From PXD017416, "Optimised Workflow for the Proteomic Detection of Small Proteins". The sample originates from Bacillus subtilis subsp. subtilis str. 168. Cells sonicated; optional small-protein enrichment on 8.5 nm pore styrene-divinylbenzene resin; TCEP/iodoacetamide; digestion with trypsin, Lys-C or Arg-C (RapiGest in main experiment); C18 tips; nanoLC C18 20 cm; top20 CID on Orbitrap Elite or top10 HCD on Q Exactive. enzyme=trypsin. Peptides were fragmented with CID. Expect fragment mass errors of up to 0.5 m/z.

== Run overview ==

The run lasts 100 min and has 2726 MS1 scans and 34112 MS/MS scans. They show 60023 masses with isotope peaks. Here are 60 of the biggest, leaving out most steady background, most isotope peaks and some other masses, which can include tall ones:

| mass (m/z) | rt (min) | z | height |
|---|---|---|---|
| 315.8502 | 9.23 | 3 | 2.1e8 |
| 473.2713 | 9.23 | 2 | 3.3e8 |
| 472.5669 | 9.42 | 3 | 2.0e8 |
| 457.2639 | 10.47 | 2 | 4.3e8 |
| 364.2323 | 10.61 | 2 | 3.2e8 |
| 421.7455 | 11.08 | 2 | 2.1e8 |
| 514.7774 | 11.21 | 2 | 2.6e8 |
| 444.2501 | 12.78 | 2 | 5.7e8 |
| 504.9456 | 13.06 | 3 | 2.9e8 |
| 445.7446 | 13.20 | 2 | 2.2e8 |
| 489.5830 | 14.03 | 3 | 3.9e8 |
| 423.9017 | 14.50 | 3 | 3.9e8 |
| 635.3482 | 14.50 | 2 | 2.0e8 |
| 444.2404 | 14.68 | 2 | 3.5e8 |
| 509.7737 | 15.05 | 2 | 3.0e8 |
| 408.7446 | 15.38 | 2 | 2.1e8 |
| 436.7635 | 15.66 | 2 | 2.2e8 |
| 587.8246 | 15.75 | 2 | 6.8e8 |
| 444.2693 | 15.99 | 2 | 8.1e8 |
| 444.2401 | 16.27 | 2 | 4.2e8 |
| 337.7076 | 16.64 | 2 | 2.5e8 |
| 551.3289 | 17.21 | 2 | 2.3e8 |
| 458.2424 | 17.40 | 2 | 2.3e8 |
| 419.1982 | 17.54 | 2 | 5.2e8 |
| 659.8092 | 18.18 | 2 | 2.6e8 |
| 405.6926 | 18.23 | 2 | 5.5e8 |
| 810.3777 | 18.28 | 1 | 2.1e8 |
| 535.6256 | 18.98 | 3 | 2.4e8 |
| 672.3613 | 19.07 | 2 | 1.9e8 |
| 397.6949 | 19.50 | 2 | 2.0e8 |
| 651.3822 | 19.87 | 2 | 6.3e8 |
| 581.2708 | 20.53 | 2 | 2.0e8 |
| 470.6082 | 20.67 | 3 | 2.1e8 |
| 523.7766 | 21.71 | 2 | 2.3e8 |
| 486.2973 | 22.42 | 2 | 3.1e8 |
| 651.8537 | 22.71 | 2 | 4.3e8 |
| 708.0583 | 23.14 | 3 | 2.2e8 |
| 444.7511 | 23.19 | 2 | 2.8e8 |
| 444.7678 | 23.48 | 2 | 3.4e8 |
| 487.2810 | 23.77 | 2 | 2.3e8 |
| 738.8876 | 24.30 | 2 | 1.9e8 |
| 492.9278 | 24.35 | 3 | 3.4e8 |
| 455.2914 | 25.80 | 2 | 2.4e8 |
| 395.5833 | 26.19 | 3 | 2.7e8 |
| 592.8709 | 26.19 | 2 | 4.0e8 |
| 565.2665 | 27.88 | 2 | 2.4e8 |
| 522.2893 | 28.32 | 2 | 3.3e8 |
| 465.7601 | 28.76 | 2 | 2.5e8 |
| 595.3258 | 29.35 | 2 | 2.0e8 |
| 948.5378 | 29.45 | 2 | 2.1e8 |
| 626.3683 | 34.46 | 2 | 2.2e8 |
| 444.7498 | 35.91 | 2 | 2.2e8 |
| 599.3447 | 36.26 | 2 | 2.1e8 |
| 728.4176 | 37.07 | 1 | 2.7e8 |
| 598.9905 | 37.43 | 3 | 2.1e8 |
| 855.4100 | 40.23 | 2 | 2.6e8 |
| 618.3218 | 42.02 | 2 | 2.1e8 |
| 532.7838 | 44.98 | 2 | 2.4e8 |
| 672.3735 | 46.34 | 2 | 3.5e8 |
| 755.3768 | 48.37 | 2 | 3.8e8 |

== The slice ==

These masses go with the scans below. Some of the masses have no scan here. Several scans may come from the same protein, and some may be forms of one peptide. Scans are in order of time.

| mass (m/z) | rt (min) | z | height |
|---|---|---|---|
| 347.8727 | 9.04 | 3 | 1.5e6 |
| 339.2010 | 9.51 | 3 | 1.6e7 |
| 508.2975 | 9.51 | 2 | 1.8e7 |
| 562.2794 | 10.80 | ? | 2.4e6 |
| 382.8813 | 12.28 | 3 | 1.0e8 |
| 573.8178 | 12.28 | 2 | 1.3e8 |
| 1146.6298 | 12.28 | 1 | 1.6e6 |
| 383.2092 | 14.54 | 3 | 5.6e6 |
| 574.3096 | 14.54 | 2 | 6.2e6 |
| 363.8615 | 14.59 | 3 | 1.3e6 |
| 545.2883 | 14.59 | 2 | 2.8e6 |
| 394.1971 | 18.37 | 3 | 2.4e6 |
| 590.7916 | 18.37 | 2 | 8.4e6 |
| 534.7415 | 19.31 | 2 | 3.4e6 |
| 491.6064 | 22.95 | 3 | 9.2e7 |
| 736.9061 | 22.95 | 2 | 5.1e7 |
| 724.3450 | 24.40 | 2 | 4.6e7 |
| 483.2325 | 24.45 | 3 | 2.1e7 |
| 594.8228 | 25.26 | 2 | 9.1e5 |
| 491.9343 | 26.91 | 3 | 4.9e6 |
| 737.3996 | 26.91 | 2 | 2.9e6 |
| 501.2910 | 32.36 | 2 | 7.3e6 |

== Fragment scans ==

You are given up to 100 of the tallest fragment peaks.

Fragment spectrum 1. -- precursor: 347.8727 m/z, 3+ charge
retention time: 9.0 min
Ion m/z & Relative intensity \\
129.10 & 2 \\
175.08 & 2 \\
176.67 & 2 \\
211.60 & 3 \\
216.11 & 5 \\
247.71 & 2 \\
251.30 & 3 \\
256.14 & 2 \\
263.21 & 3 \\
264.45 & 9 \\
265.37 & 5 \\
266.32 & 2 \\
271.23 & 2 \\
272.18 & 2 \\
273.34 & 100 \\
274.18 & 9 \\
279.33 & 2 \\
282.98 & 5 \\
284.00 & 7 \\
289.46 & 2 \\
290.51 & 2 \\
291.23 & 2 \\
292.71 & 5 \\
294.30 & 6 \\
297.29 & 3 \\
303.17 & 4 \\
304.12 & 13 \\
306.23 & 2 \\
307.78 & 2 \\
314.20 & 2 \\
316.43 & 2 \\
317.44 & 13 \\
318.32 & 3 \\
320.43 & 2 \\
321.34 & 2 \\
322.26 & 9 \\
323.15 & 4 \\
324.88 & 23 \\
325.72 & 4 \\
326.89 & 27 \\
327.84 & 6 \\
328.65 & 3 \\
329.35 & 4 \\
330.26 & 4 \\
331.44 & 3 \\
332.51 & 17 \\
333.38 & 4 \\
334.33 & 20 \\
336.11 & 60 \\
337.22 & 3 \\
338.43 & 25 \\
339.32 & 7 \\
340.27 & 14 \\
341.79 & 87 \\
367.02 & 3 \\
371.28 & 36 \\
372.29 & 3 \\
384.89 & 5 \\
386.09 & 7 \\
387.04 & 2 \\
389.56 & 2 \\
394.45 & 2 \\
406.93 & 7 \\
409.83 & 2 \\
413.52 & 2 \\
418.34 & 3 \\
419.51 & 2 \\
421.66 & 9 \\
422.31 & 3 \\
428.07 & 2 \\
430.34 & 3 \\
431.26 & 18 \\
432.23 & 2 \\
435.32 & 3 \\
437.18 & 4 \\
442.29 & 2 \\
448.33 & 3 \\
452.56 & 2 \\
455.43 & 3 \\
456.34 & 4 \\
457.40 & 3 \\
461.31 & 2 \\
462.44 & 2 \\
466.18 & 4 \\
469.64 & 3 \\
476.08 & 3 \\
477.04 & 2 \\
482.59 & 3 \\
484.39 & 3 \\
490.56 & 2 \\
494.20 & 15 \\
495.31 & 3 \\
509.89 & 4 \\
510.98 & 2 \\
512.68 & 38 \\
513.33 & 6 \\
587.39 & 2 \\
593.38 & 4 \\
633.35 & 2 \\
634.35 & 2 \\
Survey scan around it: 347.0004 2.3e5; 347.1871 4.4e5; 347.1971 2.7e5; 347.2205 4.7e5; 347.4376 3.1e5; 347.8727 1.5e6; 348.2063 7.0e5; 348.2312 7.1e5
Proposed peptides:
1) QATPGGVVK[+57.0215]K (likely)
Source protein: Large ribosomal subunit protein uL14 (rplN, P12875), if the peptide is right
Peak labels:
m/z 273.34: a3+
m/z 332.51: y2+
m/z 371.28: y7++
m/z 431.26: y3+
m/z 432.23: y3+ 13C
m/z 455.43: b5+
m/z 512.68: y4-H2O+ or b6+

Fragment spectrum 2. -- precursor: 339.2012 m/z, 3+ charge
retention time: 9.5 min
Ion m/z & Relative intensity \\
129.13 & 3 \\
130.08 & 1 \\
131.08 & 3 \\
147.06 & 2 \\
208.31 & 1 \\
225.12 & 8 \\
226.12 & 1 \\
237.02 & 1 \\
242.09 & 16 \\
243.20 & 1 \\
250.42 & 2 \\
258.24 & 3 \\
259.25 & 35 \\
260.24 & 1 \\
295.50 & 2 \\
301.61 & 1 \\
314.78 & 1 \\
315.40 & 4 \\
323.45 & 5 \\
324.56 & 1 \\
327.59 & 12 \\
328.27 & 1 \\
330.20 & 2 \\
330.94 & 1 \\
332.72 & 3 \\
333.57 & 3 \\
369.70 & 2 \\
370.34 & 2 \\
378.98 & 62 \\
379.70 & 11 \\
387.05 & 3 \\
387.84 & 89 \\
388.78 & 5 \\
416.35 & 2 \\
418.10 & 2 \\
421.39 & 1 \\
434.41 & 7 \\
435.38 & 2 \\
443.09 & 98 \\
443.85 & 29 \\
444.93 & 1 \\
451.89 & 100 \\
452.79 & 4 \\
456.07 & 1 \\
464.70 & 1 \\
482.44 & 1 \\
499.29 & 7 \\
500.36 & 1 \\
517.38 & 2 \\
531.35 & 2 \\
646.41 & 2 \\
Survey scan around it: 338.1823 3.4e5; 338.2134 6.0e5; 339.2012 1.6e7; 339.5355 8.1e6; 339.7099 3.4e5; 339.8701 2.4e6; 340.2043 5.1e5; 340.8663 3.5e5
Proposed peptides:
1) IQQETRLK (confident)
Source protein: Large ribosomal subunit protein uL14 (rplN, P12875)
Peak labels:
m/z 129.13: y1-H2O+
m/z 147.06: y1+
m/z 225.12: b2-NH3+
m/z 242.09: b2+
m/z 259.25: y4++
m/z 378.98: b6++
m/z 387.84: y6++
m/z 416.35: y3+
m/z 451.89: y7++
m/z 499.29: b4+
m/z 500.36: b4+ 13C
m/z 646.41: y5+

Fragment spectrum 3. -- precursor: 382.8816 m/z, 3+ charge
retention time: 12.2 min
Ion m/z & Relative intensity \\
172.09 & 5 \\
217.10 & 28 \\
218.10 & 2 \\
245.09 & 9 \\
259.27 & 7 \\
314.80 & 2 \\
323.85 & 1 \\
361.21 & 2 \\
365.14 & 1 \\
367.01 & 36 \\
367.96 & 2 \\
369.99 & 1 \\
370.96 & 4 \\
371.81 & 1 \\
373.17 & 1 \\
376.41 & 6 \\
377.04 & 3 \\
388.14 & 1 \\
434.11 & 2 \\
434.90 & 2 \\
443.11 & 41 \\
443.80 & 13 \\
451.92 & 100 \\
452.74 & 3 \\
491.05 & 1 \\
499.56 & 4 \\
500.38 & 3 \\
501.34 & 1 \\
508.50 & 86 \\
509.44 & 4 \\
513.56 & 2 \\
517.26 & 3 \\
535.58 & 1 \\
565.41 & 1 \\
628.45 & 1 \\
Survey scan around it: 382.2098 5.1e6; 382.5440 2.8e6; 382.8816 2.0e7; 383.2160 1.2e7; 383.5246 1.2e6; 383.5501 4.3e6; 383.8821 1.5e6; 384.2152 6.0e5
Proposed peptides:
1) MIQQETRLK (confident)
Source protein: Large ribosomal subunit protein uL14 (rplN, P12875)
Peak labels:
m/z 217.10: a2+
m/z 245.09: b2+
m/z 259.27: y4++
m/z 377.04: p-H2O+++
m/z 451.92: y7++
m/z 508.50: y8++
m/z 517.26: y4+

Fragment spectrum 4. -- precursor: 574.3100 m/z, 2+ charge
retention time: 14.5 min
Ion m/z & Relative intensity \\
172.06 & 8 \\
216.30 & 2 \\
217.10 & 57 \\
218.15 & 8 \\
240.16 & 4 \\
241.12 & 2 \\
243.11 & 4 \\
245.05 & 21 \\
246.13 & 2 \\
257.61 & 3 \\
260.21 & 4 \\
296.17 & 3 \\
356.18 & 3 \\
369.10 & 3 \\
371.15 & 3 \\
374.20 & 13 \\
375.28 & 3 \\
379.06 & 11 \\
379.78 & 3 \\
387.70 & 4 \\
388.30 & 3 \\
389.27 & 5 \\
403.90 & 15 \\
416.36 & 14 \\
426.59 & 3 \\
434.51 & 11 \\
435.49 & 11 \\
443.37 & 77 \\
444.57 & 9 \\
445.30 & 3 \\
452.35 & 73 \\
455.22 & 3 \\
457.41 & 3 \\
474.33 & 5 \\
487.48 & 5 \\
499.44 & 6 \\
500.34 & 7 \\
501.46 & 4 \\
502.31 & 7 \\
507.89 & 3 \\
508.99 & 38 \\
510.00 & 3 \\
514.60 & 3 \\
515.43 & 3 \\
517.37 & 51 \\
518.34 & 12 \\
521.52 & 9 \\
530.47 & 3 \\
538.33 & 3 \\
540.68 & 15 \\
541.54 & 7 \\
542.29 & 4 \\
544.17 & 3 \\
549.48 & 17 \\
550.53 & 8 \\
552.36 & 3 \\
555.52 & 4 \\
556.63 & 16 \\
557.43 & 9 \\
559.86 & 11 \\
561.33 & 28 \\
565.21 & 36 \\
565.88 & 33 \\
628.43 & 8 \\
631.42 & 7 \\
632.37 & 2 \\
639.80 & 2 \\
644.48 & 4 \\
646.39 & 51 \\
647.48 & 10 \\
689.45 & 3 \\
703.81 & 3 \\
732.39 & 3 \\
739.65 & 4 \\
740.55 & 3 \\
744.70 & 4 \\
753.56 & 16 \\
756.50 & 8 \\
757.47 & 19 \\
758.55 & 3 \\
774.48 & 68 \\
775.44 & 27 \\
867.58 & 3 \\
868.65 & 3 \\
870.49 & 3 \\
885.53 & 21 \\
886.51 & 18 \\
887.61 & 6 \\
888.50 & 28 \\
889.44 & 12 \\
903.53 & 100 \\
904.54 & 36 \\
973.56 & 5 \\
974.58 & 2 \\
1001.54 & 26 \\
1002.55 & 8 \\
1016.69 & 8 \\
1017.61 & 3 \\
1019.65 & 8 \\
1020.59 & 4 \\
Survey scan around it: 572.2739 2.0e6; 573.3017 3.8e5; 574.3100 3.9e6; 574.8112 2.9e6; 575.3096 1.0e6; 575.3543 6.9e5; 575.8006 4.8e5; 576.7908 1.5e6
Against scan 3, this peptide measures about 0.98 Da heavier. Recurring here: scan 3's b2+, y4+, y7++ and y8++.
Proposed peptides:
1) MIQ[+0.9840]QETRLK (confident)
Source protein: Large ribosomal subunit protein uL14 (rplN, P12875)
Peak labels:
m/z 217.10: a2+
m/z 245.05: b2+
m/z 260.21: y2+
m/z 356.18: b3-H2O+
m/z 374.20: b3+
m/z 375.28: b3+ 13C
m/z 416.36: y3+
m/z 452.35: y7++
m/z 499.44: y4-H2O+
m/z 502.31: b4+
m/z 508.99: y8++
m/z 517.37: y4+
m/z 518.34: y4+ 13C
m/z 565.21: p-H2O++
m/z 628.43: y5-H2O+
m/z 631.42: b5+
m/z 632.37: b5+ 13C
m/z 646.39: y5+
m/z 647.48: y5+ 13C
m/z 732.39: b6+
m/z 756.50: y6-H2O+
m/z 757.47: y6-NH3+
m/z 758.55: y6-NH3+ 13C
m/z 774.48: y6+
m/z 775.44: y6+ 13C
m/z 870.49: b7-H2O+
m/z 885.53: y7-H2O+
m/z 888.50: b7+
m/z 889.44: b7+ 13C
m/z 903.53: y7+
m/z 904.54: y7+ 13C
m/z 973.56: a8+
m/z 1001.54: b8+
m/z 1002.55: b8+ 13C
m/z 1016.69: y8+
m/z 1017.61: y8+ 13C

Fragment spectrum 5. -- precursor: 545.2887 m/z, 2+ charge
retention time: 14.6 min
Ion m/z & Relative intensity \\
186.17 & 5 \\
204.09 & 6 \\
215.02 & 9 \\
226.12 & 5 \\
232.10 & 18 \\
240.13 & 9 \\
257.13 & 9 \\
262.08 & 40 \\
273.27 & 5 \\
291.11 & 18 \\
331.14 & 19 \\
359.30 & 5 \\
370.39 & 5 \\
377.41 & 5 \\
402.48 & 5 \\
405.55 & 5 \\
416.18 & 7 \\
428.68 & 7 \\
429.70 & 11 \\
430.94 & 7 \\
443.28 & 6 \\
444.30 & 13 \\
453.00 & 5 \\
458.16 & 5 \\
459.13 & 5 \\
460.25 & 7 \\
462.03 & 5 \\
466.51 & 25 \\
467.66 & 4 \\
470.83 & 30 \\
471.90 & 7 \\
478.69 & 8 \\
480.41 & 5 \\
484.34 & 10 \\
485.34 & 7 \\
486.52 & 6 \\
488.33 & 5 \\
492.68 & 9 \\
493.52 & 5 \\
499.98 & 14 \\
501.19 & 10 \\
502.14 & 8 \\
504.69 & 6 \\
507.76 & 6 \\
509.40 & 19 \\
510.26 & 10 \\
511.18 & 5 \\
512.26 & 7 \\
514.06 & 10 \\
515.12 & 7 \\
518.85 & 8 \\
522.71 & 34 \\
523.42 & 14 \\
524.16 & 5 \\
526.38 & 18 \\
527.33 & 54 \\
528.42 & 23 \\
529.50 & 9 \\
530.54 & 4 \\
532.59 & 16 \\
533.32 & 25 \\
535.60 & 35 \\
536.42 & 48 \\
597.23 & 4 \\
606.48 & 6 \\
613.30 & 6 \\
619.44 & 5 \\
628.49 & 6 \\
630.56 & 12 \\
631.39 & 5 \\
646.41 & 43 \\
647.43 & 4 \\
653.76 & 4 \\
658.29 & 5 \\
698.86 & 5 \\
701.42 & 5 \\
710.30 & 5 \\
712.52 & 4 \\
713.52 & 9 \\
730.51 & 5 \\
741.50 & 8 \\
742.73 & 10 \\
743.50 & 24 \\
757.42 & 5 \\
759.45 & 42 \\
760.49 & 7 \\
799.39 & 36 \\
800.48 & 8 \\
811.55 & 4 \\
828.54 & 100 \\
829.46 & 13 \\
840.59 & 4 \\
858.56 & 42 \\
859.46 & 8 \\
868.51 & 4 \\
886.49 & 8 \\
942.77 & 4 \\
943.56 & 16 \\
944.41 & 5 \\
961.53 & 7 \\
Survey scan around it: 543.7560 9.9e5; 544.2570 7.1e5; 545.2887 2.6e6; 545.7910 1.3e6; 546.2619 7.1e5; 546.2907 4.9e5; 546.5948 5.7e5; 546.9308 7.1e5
Proposed peptides:
1) AC[+57.0215]VIIRDDK (confident)
Source protein: Large ribosomal subunit protein uL14 (rplN, P12875)
Peak labels:
m/z 204.09: a2+
m/z 232.10: b2+
m/z 262.08: y2+
m/z 331.14: b3+
m/z 444.30: b4+
m/z 533.32: y4+
m/z 536.42: p-H2O++
m/z 628.49: y5-H2O+
m/z 646.41: y5+
m/z 647.43: y5+ 13C
m/z 713.52: b6+
m/z 741.50: y6-H2O+
m/z 759.45: y6+
m/z 760.49: y6+ 13C
m/z 811.55: b7-NH3+
m/z 828.54: b7+
m/z 829.46: b7+ 13C
m/z 840.59: y7-H2O+
m/z 858.56: y7+
m/z 859.46: y7+ 13C
m/z 943.56: b8+
m/z 944.41: b8+ 13C

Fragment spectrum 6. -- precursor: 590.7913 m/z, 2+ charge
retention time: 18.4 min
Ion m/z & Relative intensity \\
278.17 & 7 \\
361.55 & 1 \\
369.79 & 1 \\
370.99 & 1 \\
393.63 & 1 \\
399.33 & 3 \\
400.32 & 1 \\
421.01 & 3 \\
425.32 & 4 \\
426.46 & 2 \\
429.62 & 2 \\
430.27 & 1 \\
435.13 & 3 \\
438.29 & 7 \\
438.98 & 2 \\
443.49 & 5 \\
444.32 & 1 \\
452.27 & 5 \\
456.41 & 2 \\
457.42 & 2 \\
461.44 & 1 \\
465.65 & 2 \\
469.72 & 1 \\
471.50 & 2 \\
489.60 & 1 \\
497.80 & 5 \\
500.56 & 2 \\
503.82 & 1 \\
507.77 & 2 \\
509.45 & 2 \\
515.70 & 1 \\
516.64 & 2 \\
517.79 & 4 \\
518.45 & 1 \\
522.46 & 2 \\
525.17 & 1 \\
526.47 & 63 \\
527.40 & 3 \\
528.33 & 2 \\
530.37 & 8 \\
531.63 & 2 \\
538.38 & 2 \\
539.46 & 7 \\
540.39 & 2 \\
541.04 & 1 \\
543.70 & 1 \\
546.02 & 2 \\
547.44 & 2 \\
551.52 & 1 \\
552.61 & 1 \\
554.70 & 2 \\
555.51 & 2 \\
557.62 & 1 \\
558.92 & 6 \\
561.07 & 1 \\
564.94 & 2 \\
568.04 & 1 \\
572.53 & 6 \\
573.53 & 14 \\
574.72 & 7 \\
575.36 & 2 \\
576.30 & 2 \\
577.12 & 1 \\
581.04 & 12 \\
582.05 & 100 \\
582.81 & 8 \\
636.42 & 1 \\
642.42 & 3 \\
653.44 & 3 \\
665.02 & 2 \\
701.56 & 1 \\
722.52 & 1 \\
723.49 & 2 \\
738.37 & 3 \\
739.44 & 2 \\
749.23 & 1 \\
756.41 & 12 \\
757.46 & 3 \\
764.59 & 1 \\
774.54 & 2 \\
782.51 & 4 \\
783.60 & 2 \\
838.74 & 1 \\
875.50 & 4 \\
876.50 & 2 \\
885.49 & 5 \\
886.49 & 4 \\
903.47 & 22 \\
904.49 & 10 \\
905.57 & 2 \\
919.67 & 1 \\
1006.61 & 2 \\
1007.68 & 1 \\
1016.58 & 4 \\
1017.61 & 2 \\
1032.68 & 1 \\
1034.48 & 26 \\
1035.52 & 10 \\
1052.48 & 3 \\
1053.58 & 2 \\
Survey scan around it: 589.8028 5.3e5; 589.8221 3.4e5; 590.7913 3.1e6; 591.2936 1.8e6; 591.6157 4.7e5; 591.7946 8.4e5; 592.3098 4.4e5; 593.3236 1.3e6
Proposed peptides:
1) ELRENNFMK (confident)
Source protein: Large ribosomal subunit protein uL14 (rplN, P12875)
Peak labels:
m/z 278.17: y2+
m/z 399.33: b3+
m/z 400.32: b3+ 13C
m/z 425.32: y3+
m/z 526.47: y8++
m/z 528.33: b4+
m/z 582.05: p-H2O++
m/z 642.42: b5+
m/z 738.37: b6-H2O+
m/z 756.41: b6+
m/z 757.46: b6+ 13C
m/z 875.50: a7+
m/z 885.49: b7-H2O+
m/z 903.47: b7+
m/z 904.49: b7+ 13C
m/z 1016.58: b8-H2O+
m/z 1034.48: b8+
m/z 1035.52: b8+ 13C

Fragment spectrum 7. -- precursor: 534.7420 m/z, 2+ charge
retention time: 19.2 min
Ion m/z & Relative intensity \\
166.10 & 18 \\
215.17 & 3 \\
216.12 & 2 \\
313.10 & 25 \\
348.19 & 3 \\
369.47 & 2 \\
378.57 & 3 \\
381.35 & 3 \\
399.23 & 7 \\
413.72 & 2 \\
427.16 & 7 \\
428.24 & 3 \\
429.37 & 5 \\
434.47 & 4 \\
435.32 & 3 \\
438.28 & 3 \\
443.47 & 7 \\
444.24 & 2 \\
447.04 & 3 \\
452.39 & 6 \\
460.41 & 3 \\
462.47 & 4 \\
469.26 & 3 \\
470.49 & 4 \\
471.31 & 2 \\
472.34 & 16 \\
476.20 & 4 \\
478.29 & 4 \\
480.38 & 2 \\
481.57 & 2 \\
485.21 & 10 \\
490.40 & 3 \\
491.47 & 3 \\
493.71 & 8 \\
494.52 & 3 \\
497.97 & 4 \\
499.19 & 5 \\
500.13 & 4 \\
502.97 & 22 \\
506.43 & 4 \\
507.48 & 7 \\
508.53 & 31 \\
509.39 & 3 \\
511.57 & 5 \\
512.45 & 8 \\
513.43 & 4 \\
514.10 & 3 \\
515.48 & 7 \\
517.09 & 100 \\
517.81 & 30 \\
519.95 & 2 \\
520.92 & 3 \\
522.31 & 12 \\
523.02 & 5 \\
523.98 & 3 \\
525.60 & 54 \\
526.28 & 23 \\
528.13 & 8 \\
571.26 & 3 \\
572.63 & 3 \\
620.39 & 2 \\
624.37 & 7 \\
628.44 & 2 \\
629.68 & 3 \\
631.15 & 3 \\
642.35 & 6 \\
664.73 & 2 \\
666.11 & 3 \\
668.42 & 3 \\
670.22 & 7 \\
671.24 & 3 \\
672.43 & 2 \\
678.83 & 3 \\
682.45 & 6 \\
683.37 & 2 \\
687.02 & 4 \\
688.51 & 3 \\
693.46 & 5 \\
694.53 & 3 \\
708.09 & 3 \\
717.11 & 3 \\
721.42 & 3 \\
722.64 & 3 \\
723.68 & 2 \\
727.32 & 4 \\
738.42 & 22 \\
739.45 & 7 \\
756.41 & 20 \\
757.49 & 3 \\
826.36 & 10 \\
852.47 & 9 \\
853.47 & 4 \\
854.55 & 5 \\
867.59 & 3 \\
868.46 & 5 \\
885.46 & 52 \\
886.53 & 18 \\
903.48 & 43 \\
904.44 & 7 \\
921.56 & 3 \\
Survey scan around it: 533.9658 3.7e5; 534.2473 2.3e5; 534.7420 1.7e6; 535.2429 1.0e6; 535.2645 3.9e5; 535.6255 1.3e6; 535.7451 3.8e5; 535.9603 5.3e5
Relative to scan 6, this peptide measures about 112.10 Da lighter. Shared peaks include scan 6's b3+, b5+, b6+ and b7+. Shifted by that mass: scan 6's y2+ to 166.10 (y1+ here), y3+ to 313.10 (y2+ here).
Proposed peptides:
1) ELRENNFM[+15.9949] (confident)
Source protein: Large ribosomal subunit protein uL14 (rplN, P12875)
Peak labels:
m/z 166.10: y1+
m/z 215.17: a2+
m/z 313.10: y2+
m/z 399.23: b3+
m/z 427.16: y3+
m/z 428.24: y3+ 13C
m/z 525.60: p-H2O++
m/z 624.37: b5-H2O+
m/z 642.35: b5+
m/z 670.22: y5+
m/z 671.24: y5+ 13C
m/z 738.42: b6-H2O+
m/z 739.45: b6-H2O+ 13C
m/z 756.41: b6+
m/z 757.49: b6+ 13C
m/z 826.36: y6+
m/z 885.46: b7-H2O+
m/z 886.53: b7-H2O+ 13C
m/z 903.48: b7+
m/z 904.44: b7+ 13C

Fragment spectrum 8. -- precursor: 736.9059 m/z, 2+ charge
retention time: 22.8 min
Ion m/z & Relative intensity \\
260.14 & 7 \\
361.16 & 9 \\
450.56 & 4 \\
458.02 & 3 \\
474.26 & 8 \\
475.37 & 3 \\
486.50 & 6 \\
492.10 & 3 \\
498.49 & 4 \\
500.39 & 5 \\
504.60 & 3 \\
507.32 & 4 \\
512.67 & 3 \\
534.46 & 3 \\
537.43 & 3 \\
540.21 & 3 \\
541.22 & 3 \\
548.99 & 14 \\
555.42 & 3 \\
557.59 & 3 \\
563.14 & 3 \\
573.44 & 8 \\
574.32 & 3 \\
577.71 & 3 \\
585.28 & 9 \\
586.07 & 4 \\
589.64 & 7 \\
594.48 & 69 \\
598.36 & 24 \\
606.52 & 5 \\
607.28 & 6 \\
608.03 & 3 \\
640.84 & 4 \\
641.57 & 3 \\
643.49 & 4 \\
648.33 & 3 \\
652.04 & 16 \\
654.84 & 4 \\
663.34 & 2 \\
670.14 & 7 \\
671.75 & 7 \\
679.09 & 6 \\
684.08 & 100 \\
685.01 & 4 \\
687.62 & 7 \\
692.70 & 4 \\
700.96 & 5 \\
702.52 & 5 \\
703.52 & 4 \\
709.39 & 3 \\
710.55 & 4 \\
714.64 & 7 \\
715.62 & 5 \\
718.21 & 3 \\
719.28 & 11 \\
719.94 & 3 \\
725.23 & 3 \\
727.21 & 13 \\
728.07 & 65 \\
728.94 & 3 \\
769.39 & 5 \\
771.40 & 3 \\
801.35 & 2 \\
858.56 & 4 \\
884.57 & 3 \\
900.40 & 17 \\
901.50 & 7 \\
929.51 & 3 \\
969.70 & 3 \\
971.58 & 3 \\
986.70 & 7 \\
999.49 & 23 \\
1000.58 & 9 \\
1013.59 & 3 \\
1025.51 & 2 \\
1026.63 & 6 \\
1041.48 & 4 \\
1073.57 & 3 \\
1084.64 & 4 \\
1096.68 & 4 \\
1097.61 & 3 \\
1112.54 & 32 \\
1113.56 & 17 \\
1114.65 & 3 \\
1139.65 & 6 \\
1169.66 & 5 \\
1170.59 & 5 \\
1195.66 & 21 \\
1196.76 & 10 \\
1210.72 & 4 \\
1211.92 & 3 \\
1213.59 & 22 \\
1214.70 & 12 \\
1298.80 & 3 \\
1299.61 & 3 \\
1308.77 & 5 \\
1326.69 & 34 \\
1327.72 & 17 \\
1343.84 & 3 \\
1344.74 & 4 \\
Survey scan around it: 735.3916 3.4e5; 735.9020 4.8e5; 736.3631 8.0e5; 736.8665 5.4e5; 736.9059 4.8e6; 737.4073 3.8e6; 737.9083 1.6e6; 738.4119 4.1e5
Proposed peptides:
1) VADNSGAREVLTIK (confident)
Source protein: Large ribosomal subunit protein uL14 (rplN, P12875)
Peak labels:
m/z 260.14: y2+
m/z 361.16: y3+
m/z 474.26: y4+
m/z 475.37: y4+ 13C
m/z 555.42: y5-H2O+
m/z 573.44: y5+
m/z 574.32: y5+ 13C
m/z 585.28: y11-H2O++
m/z 594.48: y11++
m/z 598.36: b7-NH3+ or b12-H2O++
m/z 652.04: y12++
m/z 702.52: y6+
m/z 728.07: p-H2O++
m/z 771.40: b8+
m/z 858.56: y7+
m/z 900.40: b9+
m/z 901.50: b9+ 13C
m/z 929.51: y8+
m/z 999.49: b10+
m/z 1000.58: b10+ 13C
m/z 1073.57: y10+
m/z 1112.54: b11+
m/z 1113.56: b11+ 13C
m/z 1169.66: y11-H2O+
m/z 1195.66: b12-H2O+
m/z 1196.76: b12-H2O+ 13C
m/z 1213.59: b12+
m/z 1214.70: b12+ 13C
m/z 1308.77: b13-H2O+
m/z 1326.69: b13+
m/z 1327.72: b13+ 13C

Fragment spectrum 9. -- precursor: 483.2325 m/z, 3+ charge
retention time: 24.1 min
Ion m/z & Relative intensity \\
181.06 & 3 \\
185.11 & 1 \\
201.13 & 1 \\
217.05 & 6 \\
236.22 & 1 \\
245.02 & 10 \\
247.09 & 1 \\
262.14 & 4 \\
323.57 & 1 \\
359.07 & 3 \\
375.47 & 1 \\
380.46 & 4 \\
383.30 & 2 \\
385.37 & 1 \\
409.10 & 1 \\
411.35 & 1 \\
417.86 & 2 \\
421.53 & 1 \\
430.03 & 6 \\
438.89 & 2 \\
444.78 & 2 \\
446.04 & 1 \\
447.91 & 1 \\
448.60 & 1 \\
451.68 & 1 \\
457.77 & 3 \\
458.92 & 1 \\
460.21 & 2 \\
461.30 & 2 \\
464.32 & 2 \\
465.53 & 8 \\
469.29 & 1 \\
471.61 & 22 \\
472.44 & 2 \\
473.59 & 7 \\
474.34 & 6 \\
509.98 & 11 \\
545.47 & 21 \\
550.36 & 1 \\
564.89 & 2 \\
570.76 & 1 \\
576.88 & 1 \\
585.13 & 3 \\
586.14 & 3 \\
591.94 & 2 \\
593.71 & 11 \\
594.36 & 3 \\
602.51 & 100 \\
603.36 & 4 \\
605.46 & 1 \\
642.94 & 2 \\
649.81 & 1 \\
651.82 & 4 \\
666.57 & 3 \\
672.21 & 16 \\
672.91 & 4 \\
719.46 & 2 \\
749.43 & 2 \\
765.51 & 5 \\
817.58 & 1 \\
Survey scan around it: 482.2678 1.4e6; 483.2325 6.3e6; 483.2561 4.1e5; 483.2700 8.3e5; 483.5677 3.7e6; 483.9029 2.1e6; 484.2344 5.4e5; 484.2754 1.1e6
Proposed peptides:
1) DENAC[+57.0215]VIIRDDK (confident)
Source protein: Large ribosomal subunit protein uL14 (rplN, P12875)
Peak labels:
m/z 217.05: a2+
m/z 245.02: b2+
m/z 262.14: y2+
m/z 380.46: y6++
m/z 509.98: y8++
m/z 545.47: y9++
m/z 602.51: y10++
m/z 672.21: b6-NH3+

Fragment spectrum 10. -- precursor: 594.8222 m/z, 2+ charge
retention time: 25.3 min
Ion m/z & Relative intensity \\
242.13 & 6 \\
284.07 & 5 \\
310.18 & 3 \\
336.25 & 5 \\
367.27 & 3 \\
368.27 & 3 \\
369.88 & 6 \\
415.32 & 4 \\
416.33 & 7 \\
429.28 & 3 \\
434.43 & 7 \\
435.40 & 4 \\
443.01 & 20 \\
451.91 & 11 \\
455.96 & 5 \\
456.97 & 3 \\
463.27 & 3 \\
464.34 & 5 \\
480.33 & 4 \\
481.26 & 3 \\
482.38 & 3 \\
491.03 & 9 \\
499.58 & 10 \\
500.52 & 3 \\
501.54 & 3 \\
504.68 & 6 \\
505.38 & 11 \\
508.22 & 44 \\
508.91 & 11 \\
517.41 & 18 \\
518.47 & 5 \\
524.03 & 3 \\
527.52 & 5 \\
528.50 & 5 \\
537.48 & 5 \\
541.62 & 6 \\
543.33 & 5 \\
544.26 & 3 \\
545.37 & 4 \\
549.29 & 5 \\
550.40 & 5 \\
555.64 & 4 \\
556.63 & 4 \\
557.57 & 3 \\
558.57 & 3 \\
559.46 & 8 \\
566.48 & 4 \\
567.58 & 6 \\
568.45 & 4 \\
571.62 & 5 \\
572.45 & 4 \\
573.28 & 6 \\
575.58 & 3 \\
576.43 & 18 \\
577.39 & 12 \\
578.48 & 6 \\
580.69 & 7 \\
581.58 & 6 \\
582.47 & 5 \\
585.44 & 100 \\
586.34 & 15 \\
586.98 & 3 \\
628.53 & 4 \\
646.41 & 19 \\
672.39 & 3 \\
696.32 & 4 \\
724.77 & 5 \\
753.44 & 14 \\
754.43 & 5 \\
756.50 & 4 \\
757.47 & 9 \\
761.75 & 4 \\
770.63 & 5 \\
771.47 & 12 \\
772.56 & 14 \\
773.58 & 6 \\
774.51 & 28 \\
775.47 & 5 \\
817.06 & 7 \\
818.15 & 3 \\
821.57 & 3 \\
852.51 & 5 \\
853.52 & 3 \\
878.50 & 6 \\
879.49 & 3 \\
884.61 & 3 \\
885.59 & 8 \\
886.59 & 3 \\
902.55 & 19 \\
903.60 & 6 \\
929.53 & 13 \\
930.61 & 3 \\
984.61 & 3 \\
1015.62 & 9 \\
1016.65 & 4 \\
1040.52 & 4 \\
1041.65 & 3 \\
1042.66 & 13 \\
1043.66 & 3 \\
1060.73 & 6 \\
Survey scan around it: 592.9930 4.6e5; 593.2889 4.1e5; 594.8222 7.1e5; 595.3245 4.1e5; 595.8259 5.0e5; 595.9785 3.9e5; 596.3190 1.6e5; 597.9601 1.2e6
Against scan 3, the neutral mass is about 42.01 Da heavier. Shared peaks include scan 3's y4+, y7++ and y8++.
Proposed peptides:
1) [+42.0106]-MIQQETRLK (confident)
Source protein: Large ribosomal subunit protein uL14 (rplN, P12875)
Peak labels:
m/z 415.32: b3+
m/z 416.33: y3+
m/z 443.01: y7-H2O++
m/z 451.91: y7++
m/z 508.22: y8++
m/z 517.41: y4+
m/z 518.47: y4+ 13C
m/z 543.33: b4+
m/z 585.44: p-H2O++
m/z 646.41: y5+
m/z 672.39: b5+
m/z 757.47: y6-NH3+
m/z 774.51: y6+
m/z 775.47: y6+ 13C
m/z 902.55: y7+
m/z 903.60: y7+ 13C
m/z 929.53: b7+
m/z 930.61: b7+ 13C
m/z 1015.62: y8+
m/z 1016.65: y8+ 13C
m/z 1042.66: b8+
m/z 1043.66: b8+ 13C

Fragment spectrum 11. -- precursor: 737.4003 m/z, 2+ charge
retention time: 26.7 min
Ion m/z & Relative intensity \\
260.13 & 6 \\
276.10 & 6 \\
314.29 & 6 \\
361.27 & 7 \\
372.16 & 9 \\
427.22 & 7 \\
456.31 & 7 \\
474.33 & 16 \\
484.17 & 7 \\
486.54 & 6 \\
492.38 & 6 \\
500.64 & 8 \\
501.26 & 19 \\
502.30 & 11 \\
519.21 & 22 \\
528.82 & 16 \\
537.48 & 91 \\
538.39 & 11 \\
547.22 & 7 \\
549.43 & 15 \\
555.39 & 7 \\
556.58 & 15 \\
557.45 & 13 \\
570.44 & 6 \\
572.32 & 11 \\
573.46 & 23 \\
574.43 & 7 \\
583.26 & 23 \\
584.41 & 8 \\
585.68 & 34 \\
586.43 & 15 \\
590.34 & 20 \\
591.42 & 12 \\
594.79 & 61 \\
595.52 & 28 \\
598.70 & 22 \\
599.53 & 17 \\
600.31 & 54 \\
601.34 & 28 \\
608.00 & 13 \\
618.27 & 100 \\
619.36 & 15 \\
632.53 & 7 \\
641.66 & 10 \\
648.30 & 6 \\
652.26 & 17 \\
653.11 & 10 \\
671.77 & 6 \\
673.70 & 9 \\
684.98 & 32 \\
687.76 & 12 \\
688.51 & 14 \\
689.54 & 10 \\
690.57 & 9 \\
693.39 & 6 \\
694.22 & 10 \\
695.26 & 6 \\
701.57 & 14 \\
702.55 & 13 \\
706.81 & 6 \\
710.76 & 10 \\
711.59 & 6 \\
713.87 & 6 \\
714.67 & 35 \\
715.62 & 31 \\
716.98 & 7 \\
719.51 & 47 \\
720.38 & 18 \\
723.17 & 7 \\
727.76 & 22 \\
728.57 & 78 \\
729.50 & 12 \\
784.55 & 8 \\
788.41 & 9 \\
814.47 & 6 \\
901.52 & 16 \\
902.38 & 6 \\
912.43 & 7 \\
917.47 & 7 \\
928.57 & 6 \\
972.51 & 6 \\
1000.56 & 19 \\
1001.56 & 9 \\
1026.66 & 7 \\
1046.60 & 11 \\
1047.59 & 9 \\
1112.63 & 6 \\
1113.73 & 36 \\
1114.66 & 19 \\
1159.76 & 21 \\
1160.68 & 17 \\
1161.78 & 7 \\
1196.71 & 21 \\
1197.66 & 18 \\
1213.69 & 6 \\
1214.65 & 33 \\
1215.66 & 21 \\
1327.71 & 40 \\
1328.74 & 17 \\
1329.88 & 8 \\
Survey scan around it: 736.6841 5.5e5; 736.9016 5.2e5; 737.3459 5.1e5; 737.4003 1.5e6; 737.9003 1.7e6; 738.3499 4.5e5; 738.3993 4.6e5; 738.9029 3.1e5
Relative to scan 8, this peptide measures about 0.99 Da heavier. Recurring here: scan 8's y2+, y3+, y4+, y5+ and y11++.
Proposed peptides:
1) VADN[+0.9840]SGAREVLTIK (probable)
Source protein: Large ribosomal subunit protein uL14 (rplN, P12875)
Peak labels:
m/z 260.13: y2+
m/z 361.27: y3+
m/z 474.33: y4+
m/z 537.48: y10++
m/z 555.39: y5-H2O+
m/z 573.46: y5+
m/z 574.43: y5+ 13C
m/z 594.79: y11++
m/z 608.00: b12++
m/z 728.57: p-H2O++
m/z 901.52: b9+
m/z 902.38: b9+ 13C
m/z 972.51: a10+
m/z 1000.56: b10+
m/z 1001.56: b10+ 13C
m/z 1113.73: b11+
m/z 1114.66: b11+ 13C
m/z 1196.71: b12-H2O+
m/z 1214.65: b12+
m/z 1215.66: b12+ 13C
m/z 1327.71: b13+
m/z 1328.74: b13+ 13C

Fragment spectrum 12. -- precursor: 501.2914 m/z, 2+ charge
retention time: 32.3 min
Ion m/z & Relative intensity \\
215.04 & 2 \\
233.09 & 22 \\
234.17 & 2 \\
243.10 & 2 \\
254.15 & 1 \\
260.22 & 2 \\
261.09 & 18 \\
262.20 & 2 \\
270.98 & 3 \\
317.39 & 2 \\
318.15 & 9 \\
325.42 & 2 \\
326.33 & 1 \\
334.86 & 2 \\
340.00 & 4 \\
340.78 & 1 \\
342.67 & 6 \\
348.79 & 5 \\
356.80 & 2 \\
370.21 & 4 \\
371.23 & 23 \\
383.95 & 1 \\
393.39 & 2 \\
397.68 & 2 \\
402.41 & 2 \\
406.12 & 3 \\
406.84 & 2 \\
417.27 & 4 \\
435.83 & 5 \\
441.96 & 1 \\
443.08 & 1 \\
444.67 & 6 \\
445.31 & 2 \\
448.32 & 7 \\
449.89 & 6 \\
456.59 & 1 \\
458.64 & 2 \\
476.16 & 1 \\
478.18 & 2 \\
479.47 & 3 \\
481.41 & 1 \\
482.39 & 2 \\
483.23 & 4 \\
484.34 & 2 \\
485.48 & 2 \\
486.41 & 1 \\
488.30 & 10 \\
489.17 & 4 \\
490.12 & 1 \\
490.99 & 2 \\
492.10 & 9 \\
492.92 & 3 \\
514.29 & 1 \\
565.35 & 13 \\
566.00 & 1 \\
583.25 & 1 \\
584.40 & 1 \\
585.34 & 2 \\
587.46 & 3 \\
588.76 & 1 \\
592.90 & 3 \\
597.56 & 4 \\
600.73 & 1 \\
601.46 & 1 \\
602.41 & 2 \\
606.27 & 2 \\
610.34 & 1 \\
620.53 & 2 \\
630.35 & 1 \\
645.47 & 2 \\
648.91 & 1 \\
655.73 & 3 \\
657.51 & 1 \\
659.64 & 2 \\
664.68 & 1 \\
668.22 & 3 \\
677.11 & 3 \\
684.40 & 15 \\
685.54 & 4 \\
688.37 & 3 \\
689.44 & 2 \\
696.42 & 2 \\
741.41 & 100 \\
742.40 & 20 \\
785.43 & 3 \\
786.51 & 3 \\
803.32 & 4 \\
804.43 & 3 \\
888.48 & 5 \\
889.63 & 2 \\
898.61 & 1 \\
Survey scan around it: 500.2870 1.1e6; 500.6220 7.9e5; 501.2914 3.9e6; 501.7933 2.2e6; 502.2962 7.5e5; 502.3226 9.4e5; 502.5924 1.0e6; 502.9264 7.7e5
Proposed peptides:
1) IFGPVAREL (confident)
Source protein: Large ribosomal subunit protein uL14 (rplN, P12875)
Peak labels:
m/z 233.09: a2+
m/z 261.09: y2+ or b2+
m/z 318.15: b3+
m/z 342.67: y6++
m/z 371.23: y7++ or b7++
m/z 417.27: y3+
m/z 488.30: y4+
m/z 489.17: y4+ 13C
m/z 492.10: p-H2O++
m/z 684.40: y6+
m/z 685.54: y6+ 13C
m/z 741.41: y7+
m/z 742.40: y7+ 13C
m/z 888.48: y8+
m/z 889.63: y8+ 13C

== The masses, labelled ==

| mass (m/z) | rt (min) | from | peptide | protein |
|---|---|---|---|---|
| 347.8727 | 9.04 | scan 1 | QATPGGVVK[+57.0215]K (uncertain) | rplN, if the peptide is right |
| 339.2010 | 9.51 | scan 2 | IQQETRLK | rplN |
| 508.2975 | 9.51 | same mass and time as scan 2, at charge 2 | IQQETRLK | rplN |
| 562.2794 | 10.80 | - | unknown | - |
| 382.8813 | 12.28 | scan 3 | MIQQETRLK | rplN |
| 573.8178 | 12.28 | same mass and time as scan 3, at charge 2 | MIQQETRLK | rplN |
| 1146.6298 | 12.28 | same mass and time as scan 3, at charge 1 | MIQQETRLK | rplN |
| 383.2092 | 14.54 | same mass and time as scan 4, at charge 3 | MIQ[+0.9840]QETRLK | rplN |
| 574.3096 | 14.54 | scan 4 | MIQ[+0.9840]QETRLK | rplN |
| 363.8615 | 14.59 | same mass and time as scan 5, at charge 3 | AC[+57.0215]VIIRDDK | rplN |
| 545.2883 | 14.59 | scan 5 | AC[+57.0215]VIIRDDK | rplN |
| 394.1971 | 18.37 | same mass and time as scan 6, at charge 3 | ELRENNFMK | rplN |
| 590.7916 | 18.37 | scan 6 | ELRENNFMK | rplN |
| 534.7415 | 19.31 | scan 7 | ELRENNFM[+15.9949] | rplN |
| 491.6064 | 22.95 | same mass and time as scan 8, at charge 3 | VADNSGAREVLTIK | rplN |
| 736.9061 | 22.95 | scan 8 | VADNSGAREVLTIK | rplN |
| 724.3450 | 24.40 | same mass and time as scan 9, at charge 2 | DENAC[+57.0215]VIIRDDK | rplN |
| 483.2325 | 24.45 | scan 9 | DENAC[+57.0215]VIIRDDK | rplN |
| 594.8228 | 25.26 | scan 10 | [+42.0106]-MIQQETRLK | rplN |
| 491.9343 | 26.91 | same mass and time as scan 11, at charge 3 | VADN[+0.9840]SGAREVLTIK | rplN |
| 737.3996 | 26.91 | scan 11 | VADN[+0.9840]SGAREVLTIK | rplN |
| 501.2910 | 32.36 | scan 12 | IFGPVAREL | rplN |

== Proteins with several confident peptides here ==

- Scans 2, 3, 4, 5, 6, 7, 8, 9, 10, 11 and 12: 8 peptides of Large ribosomal subunit protein uL14 (rplN, P12875). These scans cover residues 1-23, 80-91 and 98-113 of its 122 residues. Scan 1 may belong here too.